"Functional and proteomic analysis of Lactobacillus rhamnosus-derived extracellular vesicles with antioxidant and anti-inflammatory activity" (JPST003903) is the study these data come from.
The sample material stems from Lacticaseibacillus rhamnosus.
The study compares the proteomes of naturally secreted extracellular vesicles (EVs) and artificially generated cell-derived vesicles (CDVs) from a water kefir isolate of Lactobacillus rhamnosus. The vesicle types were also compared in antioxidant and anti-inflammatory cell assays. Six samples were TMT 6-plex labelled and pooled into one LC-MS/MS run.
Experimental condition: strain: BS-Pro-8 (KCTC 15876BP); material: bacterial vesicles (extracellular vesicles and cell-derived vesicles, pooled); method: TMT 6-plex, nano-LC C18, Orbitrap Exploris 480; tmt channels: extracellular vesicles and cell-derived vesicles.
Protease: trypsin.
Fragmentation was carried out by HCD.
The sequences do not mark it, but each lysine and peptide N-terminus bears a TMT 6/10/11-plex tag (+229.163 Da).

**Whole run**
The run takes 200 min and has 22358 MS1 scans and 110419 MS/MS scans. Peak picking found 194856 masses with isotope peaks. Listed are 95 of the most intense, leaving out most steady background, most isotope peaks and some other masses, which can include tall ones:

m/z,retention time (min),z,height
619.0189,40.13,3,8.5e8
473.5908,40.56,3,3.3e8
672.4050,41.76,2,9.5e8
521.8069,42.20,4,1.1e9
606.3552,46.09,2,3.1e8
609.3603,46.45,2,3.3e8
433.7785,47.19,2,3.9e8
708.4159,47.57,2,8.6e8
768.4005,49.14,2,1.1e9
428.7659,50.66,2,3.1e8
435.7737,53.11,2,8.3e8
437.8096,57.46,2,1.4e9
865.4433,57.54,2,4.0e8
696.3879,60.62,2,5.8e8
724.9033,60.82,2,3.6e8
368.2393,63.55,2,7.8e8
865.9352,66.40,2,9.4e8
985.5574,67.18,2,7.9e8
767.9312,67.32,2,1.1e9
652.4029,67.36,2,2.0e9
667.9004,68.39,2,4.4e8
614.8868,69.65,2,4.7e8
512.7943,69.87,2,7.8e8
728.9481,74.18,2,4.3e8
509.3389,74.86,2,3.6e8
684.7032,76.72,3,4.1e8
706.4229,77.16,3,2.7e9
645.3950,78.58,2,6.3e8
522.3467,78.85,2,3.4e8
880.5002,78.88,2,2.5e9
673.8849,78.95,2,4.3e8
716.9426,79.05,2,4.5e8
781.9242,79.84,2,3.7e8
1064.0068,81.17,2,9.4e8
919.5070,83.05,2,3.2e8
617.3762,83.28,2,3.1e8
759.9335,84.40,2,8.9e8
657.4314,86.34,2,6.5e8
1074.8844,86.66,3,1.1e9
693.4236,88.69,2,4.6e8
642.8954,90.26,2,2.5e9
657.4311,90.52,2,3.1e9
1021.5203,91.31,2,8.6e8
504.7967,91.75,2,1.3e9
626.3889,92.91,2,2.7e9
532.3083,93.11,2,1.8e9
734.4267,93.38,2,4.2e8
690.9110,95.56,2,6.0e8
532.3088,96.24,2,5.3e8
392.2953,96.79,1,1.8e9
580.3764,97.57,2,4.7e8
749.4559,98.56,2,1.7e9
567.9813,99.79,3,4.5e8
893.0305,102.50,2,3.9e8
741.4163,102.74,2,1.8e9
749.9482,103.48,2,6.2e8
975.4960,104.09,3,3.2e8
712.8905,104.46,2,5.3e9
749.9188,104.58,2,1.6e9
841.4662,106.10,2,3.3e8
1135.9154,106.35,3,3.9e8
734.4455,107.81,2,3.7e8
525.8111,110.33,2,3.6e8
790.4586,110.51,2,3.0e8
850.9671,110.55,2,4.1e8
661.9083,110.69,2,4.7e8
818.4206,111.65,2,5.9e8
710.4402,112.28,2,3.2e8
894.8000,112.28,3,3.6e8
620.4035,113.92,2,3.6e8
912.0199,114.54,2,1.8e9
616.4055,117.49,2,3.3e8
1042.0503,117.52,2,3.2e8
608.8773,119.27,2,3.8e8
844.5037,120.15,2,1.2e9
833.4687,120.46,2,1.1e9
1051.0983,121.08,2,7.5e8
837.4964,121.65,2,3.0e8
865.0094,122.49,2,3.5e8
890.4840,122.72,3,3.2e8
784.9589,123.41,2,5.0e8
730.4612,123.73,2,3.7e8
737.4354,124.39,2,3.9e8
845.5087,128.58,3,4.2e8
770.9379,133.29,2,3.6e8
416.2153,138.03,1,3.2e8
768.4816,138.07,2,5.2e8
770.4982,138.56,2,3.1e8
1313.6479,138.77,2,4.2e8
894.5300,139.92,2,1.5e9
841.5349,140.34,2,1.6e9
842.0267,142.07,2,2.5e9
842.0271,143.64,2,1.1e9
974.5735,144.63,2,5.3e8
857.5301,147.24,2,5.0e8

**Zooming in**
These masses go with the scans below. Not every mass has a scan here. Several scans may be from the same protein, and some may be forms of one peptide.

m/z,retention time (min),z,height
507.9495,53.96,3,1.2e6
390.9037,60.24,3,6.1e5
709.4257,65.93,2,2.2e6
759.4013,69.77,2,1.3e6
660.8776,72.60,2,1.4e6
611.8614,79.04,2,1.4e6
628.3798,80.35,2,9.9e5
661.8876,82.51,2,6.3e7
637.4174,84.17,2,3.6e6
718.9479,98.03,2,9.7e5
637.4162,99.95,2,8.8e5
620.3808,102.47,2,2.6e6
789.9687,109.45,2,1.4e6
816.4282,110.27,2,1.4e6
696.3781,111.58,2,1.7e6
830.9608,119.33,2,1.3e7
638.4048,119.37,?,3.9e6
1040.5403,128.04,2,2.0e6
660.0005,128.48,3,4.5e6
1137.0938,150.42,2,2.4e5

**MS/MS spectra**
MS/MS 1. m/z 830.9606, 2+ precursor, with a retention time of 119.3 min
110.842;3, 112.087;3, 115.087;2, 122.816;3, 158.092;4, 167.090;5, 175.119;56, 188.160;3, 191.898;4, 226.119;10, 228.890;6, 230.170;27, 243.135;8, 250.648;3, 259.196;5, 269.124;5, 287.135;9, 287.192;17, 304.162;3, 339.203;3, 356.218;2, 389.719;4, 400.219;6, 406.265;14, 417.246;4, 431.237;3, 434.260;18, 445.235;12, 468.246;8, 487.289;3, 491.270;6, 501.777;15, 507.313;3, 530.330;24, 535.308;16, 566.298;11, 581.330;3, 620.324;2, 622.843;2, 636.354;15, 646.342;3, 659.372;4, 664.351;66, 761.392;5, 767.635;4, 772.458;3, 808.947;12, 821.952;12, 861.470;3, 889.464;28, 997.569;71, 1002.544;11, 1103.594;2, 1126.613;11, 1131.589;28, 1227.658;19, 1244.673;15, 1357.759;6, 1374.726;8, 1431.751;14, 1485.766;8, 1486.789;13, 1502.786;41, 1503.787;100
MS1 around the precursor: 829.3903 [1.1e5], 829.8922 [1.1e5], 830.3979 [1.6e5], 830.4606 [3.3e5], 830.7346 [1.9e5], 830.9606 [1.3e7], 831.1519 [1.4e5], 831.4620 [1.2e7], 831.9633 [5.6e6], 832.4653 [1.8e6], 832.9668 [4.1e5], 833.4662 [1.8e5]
Best match: GFTEPQIELIER
Confidence: near certain, 99%
Protein: MarR family transcriptional regulator (H0N82_09530, A0A853J546)
Ion assignments:
112.087,imm. R-NH3
158.092,y1-NH3
175.119,y1
226.119,int(PQ)
230.170,tag ion
243.135,int(IE)
259.196,a1
287.135,y2-NH3
287.192,b1
304.162,y2
339.203,int(PQI)
356.218,int(IEL)
400.219,y3-NH3
406.265,a2
417.246,y3
434.260,b2
468.246,int(EPQI)
507.313,a3
530.330,y4
535.308,b3
581.330,int(PQIEL)
636.354,a4
646.342,b4-H2O
659.372,y5
664.351,b4
772.458,y6
821.952,prec-H2O 2+
861.470,a6
889.464,b6
997.569,y8
1002.544,b7
1103.594,a8
1126.613,y9
1131.589,b8
1227.658,y10
1244.673,b9
1357.759,b10
1374.726,y11
1486.789,b11

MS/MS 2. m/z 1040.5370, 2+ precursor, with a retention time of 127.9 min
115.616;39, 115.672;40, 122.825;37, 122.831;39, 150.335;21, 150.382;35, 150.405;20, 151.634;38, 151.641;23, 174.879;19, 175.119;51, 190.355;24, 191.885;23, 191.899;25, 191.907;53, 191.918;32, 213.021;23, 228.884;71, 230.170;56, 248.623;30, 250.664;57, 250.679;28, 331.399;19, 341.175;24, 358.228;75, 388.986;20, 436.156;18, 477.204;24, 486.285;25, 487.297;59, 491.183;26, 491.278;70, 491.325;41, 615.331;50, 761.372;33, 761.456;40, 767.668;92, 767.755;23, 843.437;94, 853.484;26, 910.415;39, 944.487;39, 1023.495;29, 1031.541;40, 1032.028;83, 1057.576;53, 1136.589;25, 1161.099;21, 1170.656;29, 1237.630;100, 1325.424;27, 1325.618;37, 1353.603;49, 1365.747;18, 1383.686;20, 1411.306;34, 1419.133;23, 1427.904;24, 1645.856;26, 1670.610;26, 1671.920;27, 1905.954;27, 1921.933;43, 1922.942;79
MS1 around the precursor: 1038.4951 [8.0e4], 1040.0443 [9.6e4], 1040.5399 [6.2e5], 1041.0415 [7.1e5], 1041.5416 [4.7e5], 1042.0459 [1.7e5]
Best match: QQELDTIIGGYGSQWR
Confidence: near certain, 99%
Protein: Cell division protein FtsX (BWR10_04230, A0A0E3CRG4)
Ion assignments:
175.119,y1
230.170,tag ion
358.228,b1
486.285,b2
615.331,b3
843.437,b5
910.415,y8
944.487,b6
1023.495,y9
1031.541,prec-H2O 2+
1032.028,prec-NH3 2+
1057.576,b7
1136.589,y10
1170.656,b8
1237.630,y11
1905.954,b15

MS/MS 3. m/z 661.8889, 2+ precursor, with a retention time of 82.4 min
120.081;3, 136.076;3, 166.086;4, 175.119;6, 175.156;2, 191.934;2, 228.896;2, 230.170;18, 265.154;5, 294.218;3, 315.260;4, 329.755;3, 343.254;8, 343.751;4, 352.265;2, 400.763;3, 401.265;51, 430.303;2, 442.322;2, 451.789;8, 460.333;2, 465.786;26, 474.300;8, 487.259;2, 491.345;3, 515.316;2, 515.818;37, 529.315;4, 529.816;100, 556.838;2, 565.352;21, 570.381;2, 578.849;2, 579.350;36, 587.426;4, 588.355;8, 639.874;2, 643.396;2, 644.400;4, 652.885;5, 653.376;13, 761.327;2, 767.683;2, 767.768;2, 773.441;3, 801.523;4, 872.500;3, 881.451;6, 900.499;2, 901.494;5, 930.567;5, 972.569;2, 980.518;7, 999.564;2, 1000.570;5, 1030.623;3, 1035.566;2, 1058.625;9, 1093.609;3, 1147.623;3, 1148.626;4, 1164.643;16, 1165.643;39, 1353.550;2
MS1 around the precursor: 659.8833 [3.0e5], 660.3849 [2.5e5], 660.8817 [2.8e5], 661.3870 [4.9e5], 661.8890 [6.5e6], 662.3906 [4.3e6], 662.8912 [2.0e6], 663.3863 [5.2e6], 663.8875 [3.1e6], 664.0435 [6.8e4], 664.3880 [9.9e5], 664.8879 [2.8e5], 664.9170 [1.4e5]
Best match: LVGATNSYIR
Confidence: very likely, 90%
Protein: Cell division protein FtsX (BWR10_04230, A0A0E3CRG4)
Ion assignments:
136.076,imm. Y
175.119,y1
230.170,tag ion
315.260,a1
343.254,b1
442.322,b2
570.381,b4
652.885,prec-H2O 2+
653.376,prec-NH3 2+
872.500,b7
881.451,y8
980.518,y9
1035.566,b8

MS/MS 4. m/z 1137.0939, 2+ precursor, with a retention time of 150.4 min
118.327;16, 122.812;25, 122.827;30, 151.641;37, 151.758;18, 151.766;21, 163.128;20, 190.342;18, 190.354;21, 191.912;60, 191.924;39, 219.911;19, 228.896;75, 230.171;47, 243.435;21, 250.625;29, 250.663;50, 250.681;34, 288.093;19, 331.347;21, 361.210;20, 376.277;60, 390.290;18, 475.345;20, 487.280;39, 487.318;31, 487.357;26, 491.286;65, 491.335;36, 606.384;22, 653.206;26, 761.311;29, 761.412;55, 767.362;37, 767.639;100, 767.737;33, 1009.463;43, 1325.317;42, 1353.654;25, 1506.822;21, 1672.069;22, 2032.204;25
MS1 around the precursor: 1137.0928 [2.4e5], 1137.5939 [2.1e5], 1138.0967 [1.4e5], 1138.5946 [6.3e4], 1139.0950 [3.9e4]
Best match: MFSGDQNPLSDVFMVK
Confidence: very likely, 90%
Protein: Cell division protein FtsX (BWR10_04230, A0A0E3CRG4)
Ion assignments:
230.171,tag ion
361.210,b1
376.277,y1
475.345,y2
606.384,y3
767.362,b5
1009.463,b7
1506.822,y11

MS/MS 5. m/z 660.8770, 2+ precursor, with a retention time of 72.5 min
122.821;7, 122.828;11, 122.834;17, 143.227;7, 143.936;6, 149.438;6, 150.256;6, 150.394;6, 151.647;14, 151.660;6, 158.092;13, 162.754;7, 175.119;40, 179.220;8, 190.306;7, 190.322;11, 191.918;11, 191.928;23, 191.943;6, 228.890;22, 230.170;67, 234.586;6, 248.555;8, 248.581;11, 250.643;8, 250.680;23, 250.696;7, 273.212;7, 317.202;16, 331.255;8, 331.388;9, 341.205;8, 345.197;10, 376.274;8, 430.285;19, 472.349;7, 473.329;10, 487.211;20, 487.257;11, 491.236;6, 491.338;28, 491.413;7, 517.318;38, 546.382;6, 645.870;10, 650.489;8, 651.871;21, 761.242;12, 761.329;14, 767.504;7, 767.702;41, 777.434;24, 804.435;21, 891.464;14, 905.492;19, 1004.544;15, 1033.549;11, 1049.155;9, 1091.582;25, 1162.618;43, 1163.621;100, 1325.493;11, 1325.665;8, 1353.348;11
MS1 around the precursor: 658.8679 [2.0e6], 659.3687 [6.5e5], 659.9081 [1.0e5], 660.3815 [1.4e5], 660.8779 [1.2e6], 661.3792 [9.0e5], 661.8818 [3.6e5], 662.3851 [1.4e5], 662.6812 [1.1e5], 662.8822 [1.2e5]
Best match: SLSPYQQLR
Confidence: near certain, 99%
Protein: Cell wall elongation regulator TseB-like domain-containing protein (CYJ91_01810, A0AAP8LWW6)
Ion assignments:
158.092,y1-NH3
175.119,y1
230.170,tag ion
317.202,b1
430.285,b2
517.318,b3
651.871,prec-H2O 2+
777.434,b5
804.435,y6
891.464,y7
905.492,b6
1004.544,y8
1033.549,b7

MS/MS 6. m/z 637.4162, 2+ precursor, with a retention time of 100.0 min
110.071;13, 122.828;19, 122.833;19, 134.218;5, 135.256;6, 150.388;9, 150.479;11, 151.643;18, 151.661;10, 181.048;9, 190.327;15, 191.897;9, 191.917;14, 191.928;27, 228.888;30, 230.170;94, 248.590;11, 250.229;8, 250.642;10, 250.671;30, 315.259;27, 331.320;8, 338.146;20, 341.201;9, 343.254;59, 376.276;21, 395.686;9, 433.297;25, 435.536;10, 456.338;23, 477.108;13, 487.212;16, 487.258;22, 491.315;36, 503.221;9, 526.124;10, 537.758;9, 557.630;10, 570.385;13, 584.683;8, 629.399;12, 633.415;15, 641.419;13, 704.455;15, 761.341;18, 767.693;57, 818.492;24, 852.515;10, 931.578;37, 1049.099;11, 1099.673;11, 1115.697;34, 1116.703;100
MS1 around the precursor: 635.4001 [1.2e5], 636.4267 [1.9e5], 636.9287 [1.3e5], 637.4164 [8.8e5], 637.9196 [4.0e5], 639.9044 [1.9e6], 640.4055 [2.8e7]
Best match: ILNASLGK
Confidence: near certain, 99%
Protein: Cell wall elongation regulator TseB-like domain-containing protein (CYJ91_01810, A0AAP8LWW6)
Ion assignments:
230.170,tag ion
315.259,a1
343.254,b1
376.276,y1
433.297,y2
456.338,b2
570.385,b3
633.415,y4
641.419,b4
704.455,y5
818.492,y6
931.578,y7

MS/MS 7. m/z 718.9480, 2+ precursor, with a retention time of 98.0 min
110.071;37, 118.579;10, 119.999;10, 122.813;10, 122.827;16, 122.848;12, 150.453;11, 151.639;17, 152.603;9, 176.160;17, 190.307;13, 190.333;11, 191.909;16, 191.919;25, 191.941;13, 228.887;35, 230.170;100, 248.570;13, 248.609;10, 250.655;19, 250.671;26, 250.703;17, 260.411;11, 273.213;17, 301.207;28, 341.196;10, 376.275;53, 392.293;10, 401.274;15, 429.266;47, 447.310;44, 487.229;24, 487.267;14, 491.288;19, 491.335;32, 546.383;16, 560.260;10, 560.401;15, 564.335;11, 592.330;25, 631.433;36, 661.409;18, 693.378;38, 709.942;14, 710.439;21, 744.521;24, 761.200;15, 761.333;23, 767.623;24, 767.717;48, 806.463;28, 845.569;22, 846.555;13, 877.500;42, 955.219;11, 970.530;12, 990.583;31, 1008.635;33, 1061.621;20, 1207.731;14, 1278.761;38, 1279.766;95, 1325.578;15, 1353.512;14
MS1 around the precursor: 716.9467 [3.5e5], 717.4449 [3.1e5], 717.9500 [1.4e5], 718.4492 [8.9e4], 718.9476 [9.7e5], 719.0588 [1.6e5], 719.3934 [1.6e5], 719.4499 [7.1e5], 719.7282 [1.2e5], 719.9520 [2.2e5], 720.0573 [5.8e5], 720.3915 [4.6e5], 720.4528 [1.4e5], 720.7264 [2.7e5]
Best match: AQYTIALAK
Confidence: near certain, 99%
Protein: Citrate lyase subunit beta (citE, A0A1L7B503)
Ion assignments:
230.170,tag ion
273.213,a1
301.207,b1
376.275,y1
401.274,a2
429.266,b2
447.310,y2
560.401,y3
564.335,a3
592.330,b3
631.433,y4
693.378,b4
709.942,prec-H2O 2+
710.439,prec-NH3 2+
744.521,y5
806.463,b5
845.569,y6
877.500,b6
990.583,b7
1008.635,y7
1061.621,b8

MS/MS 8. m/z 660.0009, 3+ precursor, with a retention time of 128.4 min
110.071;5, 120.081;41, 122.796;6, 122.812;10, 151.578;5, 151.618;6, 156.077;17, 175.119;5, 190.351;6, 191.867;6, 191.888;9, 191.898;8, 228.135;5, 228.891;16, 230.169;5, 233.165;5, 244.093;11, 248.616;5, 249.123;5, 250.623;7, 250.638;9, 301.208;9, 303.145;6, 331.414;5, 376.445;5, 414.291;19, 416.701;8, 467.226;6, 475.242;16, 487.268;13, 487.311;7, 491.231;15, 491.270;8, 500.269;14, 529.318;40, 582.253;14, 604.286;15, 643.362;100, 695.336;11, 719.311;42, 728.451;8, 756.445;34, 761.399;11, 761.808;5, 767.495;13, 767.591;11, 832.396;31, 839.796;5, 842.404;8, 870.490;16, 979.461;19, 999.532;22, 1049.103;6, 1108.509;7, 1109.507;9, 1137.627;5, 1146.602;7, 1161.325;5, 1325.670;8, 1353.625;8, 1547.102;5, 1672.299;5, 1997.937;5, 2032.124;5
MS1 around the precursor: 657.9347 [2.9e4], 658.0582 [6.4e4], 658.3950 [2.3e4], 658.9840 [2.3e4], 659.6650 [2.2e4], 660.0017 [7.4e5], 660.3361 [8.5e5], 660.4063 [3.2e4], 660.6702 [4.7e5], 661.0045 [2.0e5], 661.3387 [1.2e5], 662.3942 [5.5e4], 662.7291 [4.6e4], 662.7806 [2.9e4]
Best match: ALDNLNEFIDEYRH
Confidence: near certain, 99%
Protein: MarR family transcriptional regulator (H0N82_09530, A0A853J546)
Ion assignments:
110.071,imm. H
120.081,imm. F
156.077,y1
228.135,int(NL)
230.169,tag ion
244.093,int(NE)
301.208,b1
414.291,b2
416.701,y6 2+
475.242,y3
529.318,b3
604.286,y4
643.362,b4
719.311,y5
728.451,a5
756.445,b5
832.396,y6
870.490,b6
979.461,y7
999.532,b7
1108.509,y8
1109.507,y8 M+1
1146.602,b8

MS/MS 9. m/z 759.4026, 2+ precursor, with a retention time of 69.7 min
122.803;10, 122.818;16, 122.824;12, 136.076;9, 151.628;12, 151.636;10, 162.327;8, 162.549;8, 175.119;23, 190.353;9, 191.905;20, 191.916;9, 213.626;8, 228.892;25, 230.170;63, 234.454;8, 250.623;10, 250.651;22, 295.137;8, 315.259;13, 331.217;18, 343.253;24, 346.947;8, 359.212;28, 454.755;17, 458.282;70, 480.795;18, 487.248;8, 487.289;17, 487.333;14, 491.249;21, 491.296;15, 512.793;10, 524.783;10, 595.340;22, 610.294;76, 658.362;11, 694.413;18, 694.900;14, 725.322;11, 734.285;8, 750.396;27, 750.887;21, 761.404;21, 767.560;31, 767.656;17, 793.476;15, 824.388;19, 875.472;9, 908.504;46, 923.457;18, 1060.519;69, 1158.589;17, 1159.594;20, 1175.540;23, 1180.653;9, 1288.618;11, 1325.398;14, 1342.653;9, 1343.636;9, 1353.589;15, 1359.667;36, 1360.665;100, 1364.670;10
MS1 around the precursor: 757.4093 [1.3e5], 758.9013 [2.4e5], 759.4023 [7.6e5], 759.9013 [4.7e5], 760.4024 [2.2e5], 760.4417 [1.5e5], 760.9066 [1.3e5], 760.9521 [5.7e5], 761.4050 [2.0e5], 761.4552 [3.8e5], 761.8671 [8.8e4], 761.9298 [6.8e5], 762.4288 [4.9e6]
Best match: LDHVVDASYGGR
Confidence: near certain, 99%
Protein: Cell division protein FtsX (BWR10_04230, A0A0E3CRG4)
Ion assignments:
136.076,imm. Y
175.119,y1
230.170,tag ion
315.259,a1
343.253,b1
454.755,b6 2+
458.282,b2
524.783,b8-H2O 2+
595.340,b3
610.294,y6
694.413,b4
725.322,y7
750.396,prec-H2O 2+
750.887,prec-NH3 2+
793.476,b5
824.388,y8
908.504,b6
923.457,y9
1060.519,y10
1175.540,y11

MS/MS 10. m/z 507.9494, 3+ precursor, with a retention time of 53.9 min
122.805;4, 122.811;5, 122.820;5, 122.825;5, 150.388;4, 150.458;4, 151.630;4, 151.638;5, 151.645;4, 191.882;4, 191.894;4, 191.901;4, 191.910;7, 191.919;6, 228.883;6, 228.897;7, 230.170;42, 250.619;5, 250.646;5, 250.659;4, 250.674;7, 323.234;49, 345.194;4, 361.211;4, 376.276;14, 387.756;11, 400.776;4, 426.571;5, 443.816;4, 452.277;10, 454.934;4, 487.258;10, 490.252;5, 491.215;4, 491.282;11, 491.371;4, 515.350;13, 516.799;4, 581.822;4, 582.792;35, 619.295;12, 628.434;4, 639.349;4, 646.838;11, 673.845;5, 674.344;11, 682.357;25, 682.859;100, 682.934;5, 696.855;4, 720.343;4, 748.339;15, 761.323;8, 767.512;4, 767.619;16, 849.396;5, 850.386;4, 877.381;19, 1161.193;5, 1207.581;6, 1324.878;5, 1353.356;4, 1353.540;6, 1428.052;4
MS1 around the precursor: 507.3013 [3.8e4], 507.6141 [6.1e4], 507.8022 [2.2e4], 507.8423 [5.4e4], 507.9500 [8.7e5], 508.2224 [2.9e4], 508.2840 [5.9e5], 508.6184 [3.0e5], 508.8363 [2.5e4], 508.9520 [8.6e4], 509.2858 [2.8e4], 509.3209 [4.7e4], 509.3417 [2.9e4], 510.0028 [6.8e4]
Best match: MEEEELRK
Confidence: near certain, 99%
Protein: MarR family transcriptional regulator (H0N82_09530, A0A853J546)
Ion assignments:
230.170,tag ion
323.234,y3 2+
361.211,b1
376.276,y1
387.756,y4 2+
452.277,y5 2+
490.252,b2
515.350,y2-NH3
516.799,y6 2+
619.295,b3
628.434,y3-NH3
720.343,a4
748.339,b4
877.381,b5

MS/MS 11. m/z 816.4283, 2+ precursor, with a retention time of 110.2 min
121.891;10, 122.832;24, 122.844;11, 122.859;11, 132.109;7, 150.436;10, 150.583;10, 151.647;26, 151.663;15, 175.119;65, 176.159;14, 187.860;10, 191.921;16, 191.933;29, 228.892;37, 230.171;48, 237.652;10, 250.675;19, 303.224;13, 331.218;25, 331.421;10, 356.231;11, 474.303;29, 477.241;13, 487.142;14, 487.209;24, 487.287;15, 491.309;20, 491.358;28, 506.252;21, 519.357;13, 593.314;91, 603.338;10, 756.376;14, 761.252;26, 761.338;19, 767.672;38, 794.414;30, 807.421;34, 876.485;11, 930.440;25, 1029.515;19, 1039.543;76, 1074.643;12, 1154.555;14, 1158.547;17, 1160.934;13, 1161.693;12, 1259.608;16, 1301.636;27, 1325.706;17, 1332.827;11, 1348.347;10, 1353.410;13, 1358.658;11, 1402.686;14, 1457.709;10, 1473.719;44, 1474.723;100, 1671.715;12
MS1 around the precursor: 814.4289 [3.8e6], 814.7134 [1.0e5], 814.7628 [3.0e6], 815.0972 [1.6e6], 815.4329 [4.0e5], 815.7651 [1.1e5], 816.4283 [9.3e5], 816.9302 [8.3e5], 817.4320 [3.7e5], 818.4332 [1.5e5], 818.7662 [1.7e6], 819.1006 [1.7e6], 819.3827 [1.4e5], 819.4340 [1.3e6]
Best match: TFDYSSVETVVR
Confidence: near certain, 99%
Protein: Citrate lyase subunit beta (citE, A0A1L7B503)
Ion assignments:
175.119,y1
230.171,tag ion
303.224,a1
331.218,b1
356.231,y3-NH3
474.303,y4
593.314,b3
603.338,y5
756.376,b4
807.421,prec-H2O 2+
876.485,y8
930.440,b6
1029.515,b7
1039.543,y9
1154.555,y10
1158.547,b8
1259.608,b9
1301.636,y11
1358.658,b10

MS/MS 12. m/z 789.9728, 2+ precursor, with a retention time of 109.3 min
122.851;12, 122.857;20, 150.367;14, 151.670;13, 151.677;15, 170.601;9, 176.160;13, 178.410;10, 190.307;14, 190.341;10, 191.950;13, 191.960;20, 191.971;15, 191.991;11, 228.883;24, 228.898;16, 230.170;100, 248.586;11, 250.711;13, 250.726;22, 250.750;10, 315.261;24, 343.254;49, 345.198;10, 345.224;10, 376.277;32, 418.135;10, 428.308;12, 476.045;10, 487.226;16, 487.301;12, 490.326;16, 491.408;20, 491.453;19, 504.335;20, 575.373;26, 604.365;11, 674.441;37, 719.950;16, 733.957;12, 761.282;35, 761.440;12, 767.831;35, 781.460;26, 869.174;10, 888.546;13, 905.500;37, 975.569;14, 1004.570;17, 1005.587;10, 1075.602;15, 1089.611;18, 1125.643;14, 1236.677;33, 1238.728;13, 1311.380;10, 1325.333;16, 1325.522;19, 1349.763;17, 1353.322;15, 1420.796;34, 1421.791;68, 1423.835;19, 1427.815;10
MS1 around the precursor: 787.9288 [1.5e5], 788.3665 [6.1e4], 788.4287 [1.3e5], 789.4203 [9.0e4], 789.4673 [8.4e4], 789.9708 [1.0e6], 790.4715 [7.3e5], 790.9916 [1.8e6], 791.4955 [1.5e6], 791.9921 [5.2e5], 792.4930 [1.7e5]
Best match: LFNSVDVAQK
Confidence: very likely, 90%
Protein: Cell division protein FtsX (BWR10_04230, A0A0E3CRG4)
Ion assignments:
230.170,tag ion
315.261,a1
343.254,b1
376.277,y1
490.326,b2
504.335,y2
575.373,y3
604.365,b3
674.441,y4
781.460,prec-NH3 2+
888.546,y6
905.500,b6
975.569,y7
1004.570,b7
1075.602,b8
1089.611,y8
1236.677,y9

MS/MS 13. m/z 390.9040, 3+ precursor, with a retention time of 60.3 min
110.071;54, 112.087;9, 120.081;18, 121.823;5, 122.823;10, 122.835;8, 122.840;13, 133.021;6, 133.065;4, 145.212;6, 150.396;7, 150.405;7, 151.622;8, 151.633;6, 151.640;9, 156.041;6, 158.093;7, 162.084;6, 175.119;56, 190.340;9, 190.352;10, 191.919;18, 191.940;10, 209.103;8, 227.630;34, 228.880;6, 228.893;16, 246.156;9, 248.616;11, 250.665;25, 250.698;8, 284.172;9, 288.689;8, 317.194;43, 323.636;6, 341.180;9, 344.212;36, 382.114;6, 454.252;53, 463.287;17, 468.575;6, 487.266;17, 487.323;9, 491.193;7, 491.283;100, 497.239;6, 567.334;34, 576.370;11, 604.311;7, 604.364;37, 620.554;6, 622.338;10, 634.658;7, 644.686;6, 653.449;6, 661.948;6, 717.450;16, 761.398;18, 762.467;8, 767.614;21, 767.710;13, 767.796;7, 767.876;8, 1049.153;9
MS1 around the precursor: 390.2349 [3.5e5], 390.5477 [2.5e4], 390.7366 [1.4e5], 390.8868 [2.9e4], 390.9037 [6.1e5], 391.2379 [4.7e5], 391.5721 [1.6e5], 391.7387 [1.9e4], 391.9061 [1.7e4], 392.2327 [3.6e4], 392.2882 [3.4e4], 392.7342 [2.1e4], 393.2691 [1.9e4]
Best match: NFILHAAR
Confidence: near certain, 99%
Protein: Citrate lyase subunit beta (citE, A0A1L7B503)
Ion assignments:
110.071,imm. H
112.087,imm. R-NH3
120.081,imm. F
158.093,y1-NH3
175.119,y1
209.103,int(HA)
227.630,y4 2+
246.156,y2
284.172,y5 2+
317.194,y3
344.212,b1
454.252,y4
463.287,a2
491.283,b2
567.334,y5
576.370,a3
604.364,b3
717.450,b4

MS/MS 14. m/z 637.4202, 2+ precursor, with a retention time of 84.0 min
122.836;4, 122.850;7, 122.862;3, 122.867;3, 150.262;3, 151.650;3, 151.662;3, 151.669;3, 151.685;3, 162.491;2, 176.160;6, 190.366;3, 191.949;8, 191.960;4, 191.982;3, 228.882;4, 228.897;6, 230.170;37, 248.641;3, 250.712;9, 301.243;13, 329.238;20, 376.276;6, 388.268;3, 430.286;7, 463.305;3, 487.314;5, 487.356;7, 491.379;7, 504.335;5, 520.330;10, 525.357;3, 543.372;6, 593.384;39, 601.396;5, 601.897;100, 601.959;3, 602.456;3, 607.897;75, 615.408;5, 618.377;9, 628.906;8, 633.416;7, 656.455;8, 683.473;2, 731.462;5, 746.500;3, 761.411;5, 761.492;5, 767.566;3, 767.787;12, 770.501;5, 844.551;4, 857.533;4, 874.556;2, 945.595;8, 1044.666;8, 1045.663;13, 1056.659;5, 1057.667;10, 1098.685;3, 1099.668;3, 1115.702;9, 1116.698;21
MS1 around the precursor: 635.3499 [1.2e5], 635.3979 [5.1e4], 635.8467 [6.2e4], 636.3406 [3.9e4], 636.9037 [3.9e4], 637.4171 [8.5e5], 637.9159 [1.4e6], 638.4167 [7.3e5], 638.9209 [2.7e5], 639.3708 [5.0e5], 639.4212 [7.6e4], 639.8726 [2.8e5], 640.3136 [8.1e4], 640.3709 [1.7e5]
Best match: VTILNQK
Confidence: near certain, 99%
Protein: Cell wall elongation regulator TseB-like domain-containing protein (CYJ91_01810, A0AAP8LWW6)
Ion assignments:
230.170,tag ion
301.243,a1
329.238,b1
376.276,y1
430.286,b2
504.335,y2
525.357,b3-H2O
543.372,b3
618.377,y3
628.906,prec-NH3 2+
656.455,b4
731.462,y4
770.501,b5
844.551,y5
945.595,y6

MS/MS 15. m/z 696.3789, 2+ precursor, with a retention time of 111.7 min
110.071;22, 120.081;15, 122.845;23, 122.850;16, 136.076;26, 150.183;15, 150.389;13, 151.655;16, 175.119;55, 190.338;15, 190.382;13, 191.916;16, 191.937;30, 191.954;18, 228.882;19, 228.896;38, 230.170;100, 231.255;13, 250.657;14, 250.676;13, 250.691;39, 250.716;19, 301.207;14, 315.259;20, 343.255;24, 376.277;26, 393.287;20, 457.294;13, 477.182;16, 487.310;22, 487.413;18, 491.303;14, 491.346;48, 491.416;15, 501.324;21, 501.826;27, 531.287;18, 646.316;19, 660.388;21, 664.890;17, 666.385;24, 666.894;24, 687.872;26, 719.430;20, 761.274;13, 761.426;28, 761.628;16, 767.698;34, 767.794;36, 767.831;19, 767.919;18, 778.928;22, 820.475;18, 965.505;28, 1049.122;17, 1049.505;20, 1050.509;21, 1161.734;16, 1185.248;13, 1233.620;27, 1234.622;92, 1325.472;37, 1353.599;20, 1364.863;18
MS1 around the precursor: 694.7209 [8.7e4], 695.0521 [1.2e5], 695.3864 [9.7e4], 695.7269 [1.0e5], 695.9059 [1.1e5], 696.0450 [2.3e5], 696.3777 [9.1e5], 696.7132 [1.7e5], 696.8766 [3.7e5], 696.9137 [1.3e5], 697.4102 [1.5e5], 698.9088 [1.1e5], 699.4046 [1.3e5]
Best match: LNYVTYSFR
Confidence: toss-up, 60%
Protein: Cell wall elongation regulator TseB-like domain-containing protein (CYJ91_01810, A0AAP8LWW6), if the peptide is right
Ion assignments:
120.081,imm. F
136.076,imm. Y
175.119,y1
230.170,tag ion
315.259,a1
343.255,b1
457.294,b2
687.872,prec-NH3 2+
719.430,b4
820.475,b5
1049.505,y8
1050.509,y8 M+1

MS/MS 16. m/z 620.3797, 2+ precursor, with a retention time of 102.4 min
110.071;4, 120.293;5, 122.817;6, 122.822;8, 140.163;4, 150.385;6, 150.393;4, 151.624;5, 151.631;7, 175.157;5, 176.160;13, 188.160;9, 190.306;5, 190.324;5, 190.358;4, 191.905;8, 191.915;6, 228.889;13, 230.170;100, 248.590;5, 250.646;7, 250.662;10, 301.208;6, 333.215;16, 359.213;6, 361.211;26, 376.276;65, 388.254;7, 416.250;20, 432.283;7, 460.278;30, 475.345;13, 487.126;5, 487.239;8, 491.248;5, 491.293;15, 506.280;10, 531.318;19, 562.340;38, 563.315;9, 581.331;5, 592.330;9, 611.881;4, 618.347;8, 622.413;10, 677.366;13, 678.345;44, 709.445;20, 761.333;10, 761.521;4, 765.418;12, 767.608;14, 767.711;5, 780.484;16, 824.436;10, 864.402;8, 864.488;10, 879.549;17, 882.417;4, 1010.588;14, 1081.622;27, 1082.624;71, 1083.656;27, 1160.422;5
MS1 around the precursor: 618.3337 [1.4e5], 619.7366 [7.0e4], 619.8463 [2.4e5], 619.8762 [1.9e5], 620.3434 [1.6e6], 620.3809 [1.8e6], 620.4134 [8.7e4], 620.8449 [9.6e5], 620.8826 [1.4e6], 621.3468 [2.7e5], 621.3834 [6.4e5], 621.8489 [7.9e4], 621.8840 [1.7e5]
Best match: MVASFVK
Confidence: near certain, 99%
Protein: MarR family transcriptional regulator (H0N82_09530, A0A853J546)
Ion assignments:
230.170,tag ion
333.215,a1
361.211,b1
376.276,y1
432.283,a2
460.278,b2
475.345,y2
531.318,b3
618.347,b4
622.413,y3
709.445,y4
765.418,b5
780.484,y5
864.488,b6
879.549,y6

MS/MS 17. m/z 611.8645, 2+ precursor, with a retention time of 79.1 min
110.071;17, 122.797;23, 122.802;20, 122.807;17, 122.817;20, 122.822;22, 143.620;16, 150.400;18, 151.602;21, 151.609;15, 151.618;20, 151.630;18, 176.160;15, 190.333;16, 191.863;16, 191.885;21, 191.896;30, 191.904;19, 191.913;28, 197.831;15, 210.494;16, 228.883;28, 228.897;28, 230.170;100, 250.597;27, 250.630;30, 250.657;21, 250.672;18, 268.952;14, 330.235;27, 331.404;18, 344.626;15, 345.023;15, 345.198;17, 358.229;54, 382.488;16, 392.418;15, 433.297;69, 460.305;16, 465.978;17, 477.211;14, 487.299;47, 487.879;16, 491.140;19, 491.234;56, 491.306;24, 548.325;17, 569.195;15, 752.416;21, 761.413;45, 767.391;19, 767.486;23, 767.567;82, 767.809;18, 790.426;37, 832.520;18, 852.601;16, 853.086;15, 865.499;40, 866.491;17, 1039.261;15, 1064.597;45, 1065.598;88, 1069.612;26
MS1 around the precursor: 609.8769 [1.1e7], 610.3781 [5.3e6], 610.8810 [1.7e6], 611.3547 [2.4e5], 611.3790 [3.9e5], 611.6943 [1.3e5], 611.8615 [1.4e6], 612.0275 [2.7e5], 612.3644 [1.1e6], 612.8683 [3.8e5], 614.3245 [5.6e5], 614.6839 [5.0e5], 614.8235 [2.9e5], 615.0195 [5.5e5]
Best match: QLGFDGK
Confidence: very likely, 85%
Protein: Citrate lyase subunit beta (citE, A0A1L7B503)
Ion assignments:
230.170,tag ion
330.235,a1
358.229,b1
433.297,y2
548.325,y3
752.416,y5
790.426,b5
865.499,y6

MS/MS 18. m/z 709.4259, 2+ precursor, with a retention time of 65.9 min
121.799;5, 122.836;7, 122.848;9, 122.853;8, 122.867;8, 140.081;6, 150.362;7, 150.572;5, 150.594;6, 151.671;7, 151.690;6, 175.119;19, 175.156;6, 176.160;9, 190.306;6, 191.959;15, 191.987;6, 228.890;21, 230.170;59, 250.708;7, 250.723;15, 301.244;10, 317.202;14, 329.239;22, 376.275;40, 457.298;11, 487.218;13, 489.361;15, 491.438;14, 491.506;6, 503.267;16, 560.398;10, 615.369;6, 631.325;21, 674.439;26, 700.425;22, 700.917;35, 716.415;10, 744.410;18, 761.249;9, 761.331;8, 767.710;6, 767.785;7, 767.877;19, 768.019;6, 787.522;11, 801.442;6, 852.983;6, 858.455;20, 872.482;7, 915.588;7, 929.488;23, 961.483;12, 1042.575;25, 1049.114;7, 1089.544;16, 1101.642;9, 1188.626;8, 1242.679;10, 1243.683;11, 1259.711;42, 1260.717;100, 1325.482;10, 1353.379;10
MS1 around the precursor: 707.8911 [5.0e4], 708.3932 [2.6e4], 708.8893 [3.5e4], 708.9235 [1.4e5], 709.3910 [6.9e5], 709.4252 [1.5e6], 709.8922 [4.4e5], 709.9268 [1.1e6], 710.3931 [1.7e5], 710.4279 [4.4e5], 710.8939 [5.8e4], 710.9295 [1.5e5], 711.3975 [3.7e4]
Best match: SGEQLNAIK
Confidence: near certain, 99%
Protein: Cell wall elongation regulator TseB-like domain-containing protein (CYJ91_01810, A0AAP8LWW6)
Ion assignments:
230.170,tag ion
317.202,b1
376.275,y1
489.361,y2
503.267,b3
560.398,y3
631.325,b4
674.439,y4
700.425,prec-H2O 2+
700.917,prec-NH3 2+
716.415,a5
744.410,b5
787.522,y5
858.455,b6
915.588,y6
929.488,b7
1042.575,b8
1101.642,y8

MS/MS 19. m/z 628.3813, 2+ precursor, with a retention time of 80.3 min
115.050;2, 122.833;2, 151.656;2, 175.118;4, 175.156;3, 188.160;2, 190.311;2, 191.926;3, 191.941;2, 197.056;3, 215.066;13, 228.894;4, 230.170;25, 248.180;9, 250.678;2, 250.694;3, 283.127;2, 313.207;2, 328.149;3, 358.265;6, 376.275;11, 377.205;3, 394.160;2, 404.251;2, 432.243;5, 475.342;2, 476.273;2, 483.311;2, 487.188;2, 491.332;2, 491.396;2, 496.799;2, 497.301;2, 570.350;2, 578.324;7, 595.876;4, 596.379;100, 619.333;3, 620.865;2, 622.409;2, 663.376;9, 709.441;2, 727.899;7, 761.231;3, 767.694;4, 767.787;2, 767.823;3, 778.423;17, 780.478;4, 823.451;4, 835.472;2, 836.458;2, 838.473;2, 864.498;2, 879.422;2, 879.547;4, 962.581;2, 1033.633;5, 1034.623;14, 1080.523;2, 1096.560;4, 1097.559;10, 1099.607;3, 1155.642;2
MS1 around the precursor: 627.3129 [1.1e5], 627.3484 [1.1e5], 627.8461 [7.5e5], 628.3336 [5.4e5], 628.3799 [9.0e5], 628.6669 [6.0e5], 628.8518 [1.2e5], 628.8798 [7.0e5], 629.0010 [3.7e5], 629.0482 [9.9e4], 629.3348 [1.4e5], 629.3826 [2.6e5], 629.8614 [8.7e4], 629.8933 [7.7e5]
Against scan 16, this peptide measures about 16.00 Da heavier. The peaks in common include that scan's y1, y2, y3, y4, y5 and y6. Moved by the same mass: that scan's b1 to 377.205, b2 to 476.273.
Best match: M[Oxidation]VASFVK
Confidence: very likely, 90%
Protein: MarR family transcriptional regulator (H0N82_09530, A0A853J546)
Ion assignments:
230.170,tag ion
358.265,y1-H2O
376.275,y1
377.205,b1
475.342,y2
476.273,b2
483.311,b3-CH4SO
596.379,prec-CH4SO 2+
622.409,y3
709.441,y4
780.478,y5
879.547,y6

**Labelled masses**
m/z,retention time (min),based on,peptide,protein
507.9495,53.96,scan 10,MEEEELRK,MarR family transcriptional regulator (A0A853J546)
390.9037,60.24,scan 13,NFILHAAR,citE
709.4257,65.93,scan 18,SGEQLNAIK,Cell wall elongation regulator TseB-like domain-containing protein (A0AAP8LWW6)
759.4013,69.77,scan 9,LDHVVDASYGGR,Cell division protein FtsX (A0A0E3CRG4)
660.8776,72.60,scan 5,SLSPYQQLR,Cell wall elongation regulator TseB-like domain-containing protein (A0AAP8LWW6)
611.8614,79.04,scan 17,QLGFDGK,citE
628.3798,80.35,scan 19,M[Oxidation]VASFVK,MarR family transcriptional regulator (A0A853J546)
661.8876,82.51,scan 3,LVGATNSYIR,Cell division protein FtsX (A0A0E3CRG4)
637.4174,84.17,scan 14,VTILNQK,Cell wall elongation regulator TseB-like domain-containing protein (A0AAP8LWW6)
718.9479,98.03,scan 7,AQYTIALAK,citE
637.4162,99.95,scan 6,ILNASLGK,Cell wall elongation regulator TseB-like domain-containing protein (A0AAP8LWW6)
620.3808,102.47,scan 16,MVASFVK,MarR family transcriptional regulator (A0A853J546)
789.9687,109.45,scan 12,LFNSVDVAQK,Cell division protein FtsX (A0A0E3CRG4)
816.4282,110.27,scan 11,TFDYSSVETVVR,citE
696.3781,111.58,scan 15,LNYVTYSFR (uncertain),"Cell wall elongation regulator TseB-like domain-containing protein (A0AAP8LWW6), if the peptide is right"
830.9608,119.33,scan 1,GFTEPQIELIER,MarR family transcriptional regulator (A0A853J546)
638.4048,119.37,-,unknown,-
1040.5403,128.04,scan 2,QQELDTIIGGYGSQWR,Cell division protein FtsX (A0A0E3CRG4)
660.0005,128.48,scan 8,ALDNLNEFIDEYRH,MarR family transcriptional regulator (A0A853J546)
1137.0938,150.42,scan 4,MFSGDQNPLSDVFMVK,Cell division protein FtsX (A0A0E3CRG4)

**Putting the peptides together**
- Scans 1, 8, 10, 16 and 19: 4 peptides of MarR family transcriptional regulator (H0N82_09530, A0A853J546). These scans cover residues 24-31 and 117-149 of its 149 residues.
- Scans 2, 3, 4, 9 and 12: 5 peptides of Cell division protein FtsX (BWR10_04230, A0A0E3CRG4). These scans cover residues 96-127, 144-155, 160-169 and 206-215 of its 295 residues.
- Scans 5, 6, 14 and 18: 4 peptides of Cell wall elongation regulator TseB-like domain-containing protein (CYJ91_01810, A0AAP8LWW6). These scans cover residues 32-40, 92-98, 119-126 and 153-161 of its 163 residues. Scan 15 may belong here too.
- Scans 7, 11, 13 and 17: 4 peptides of Citrate lyase subunit beta (citE, A0A1L7B503). These scans cover residues 56-67, 177-184, 213-219 and 277-285 of its 292 residues.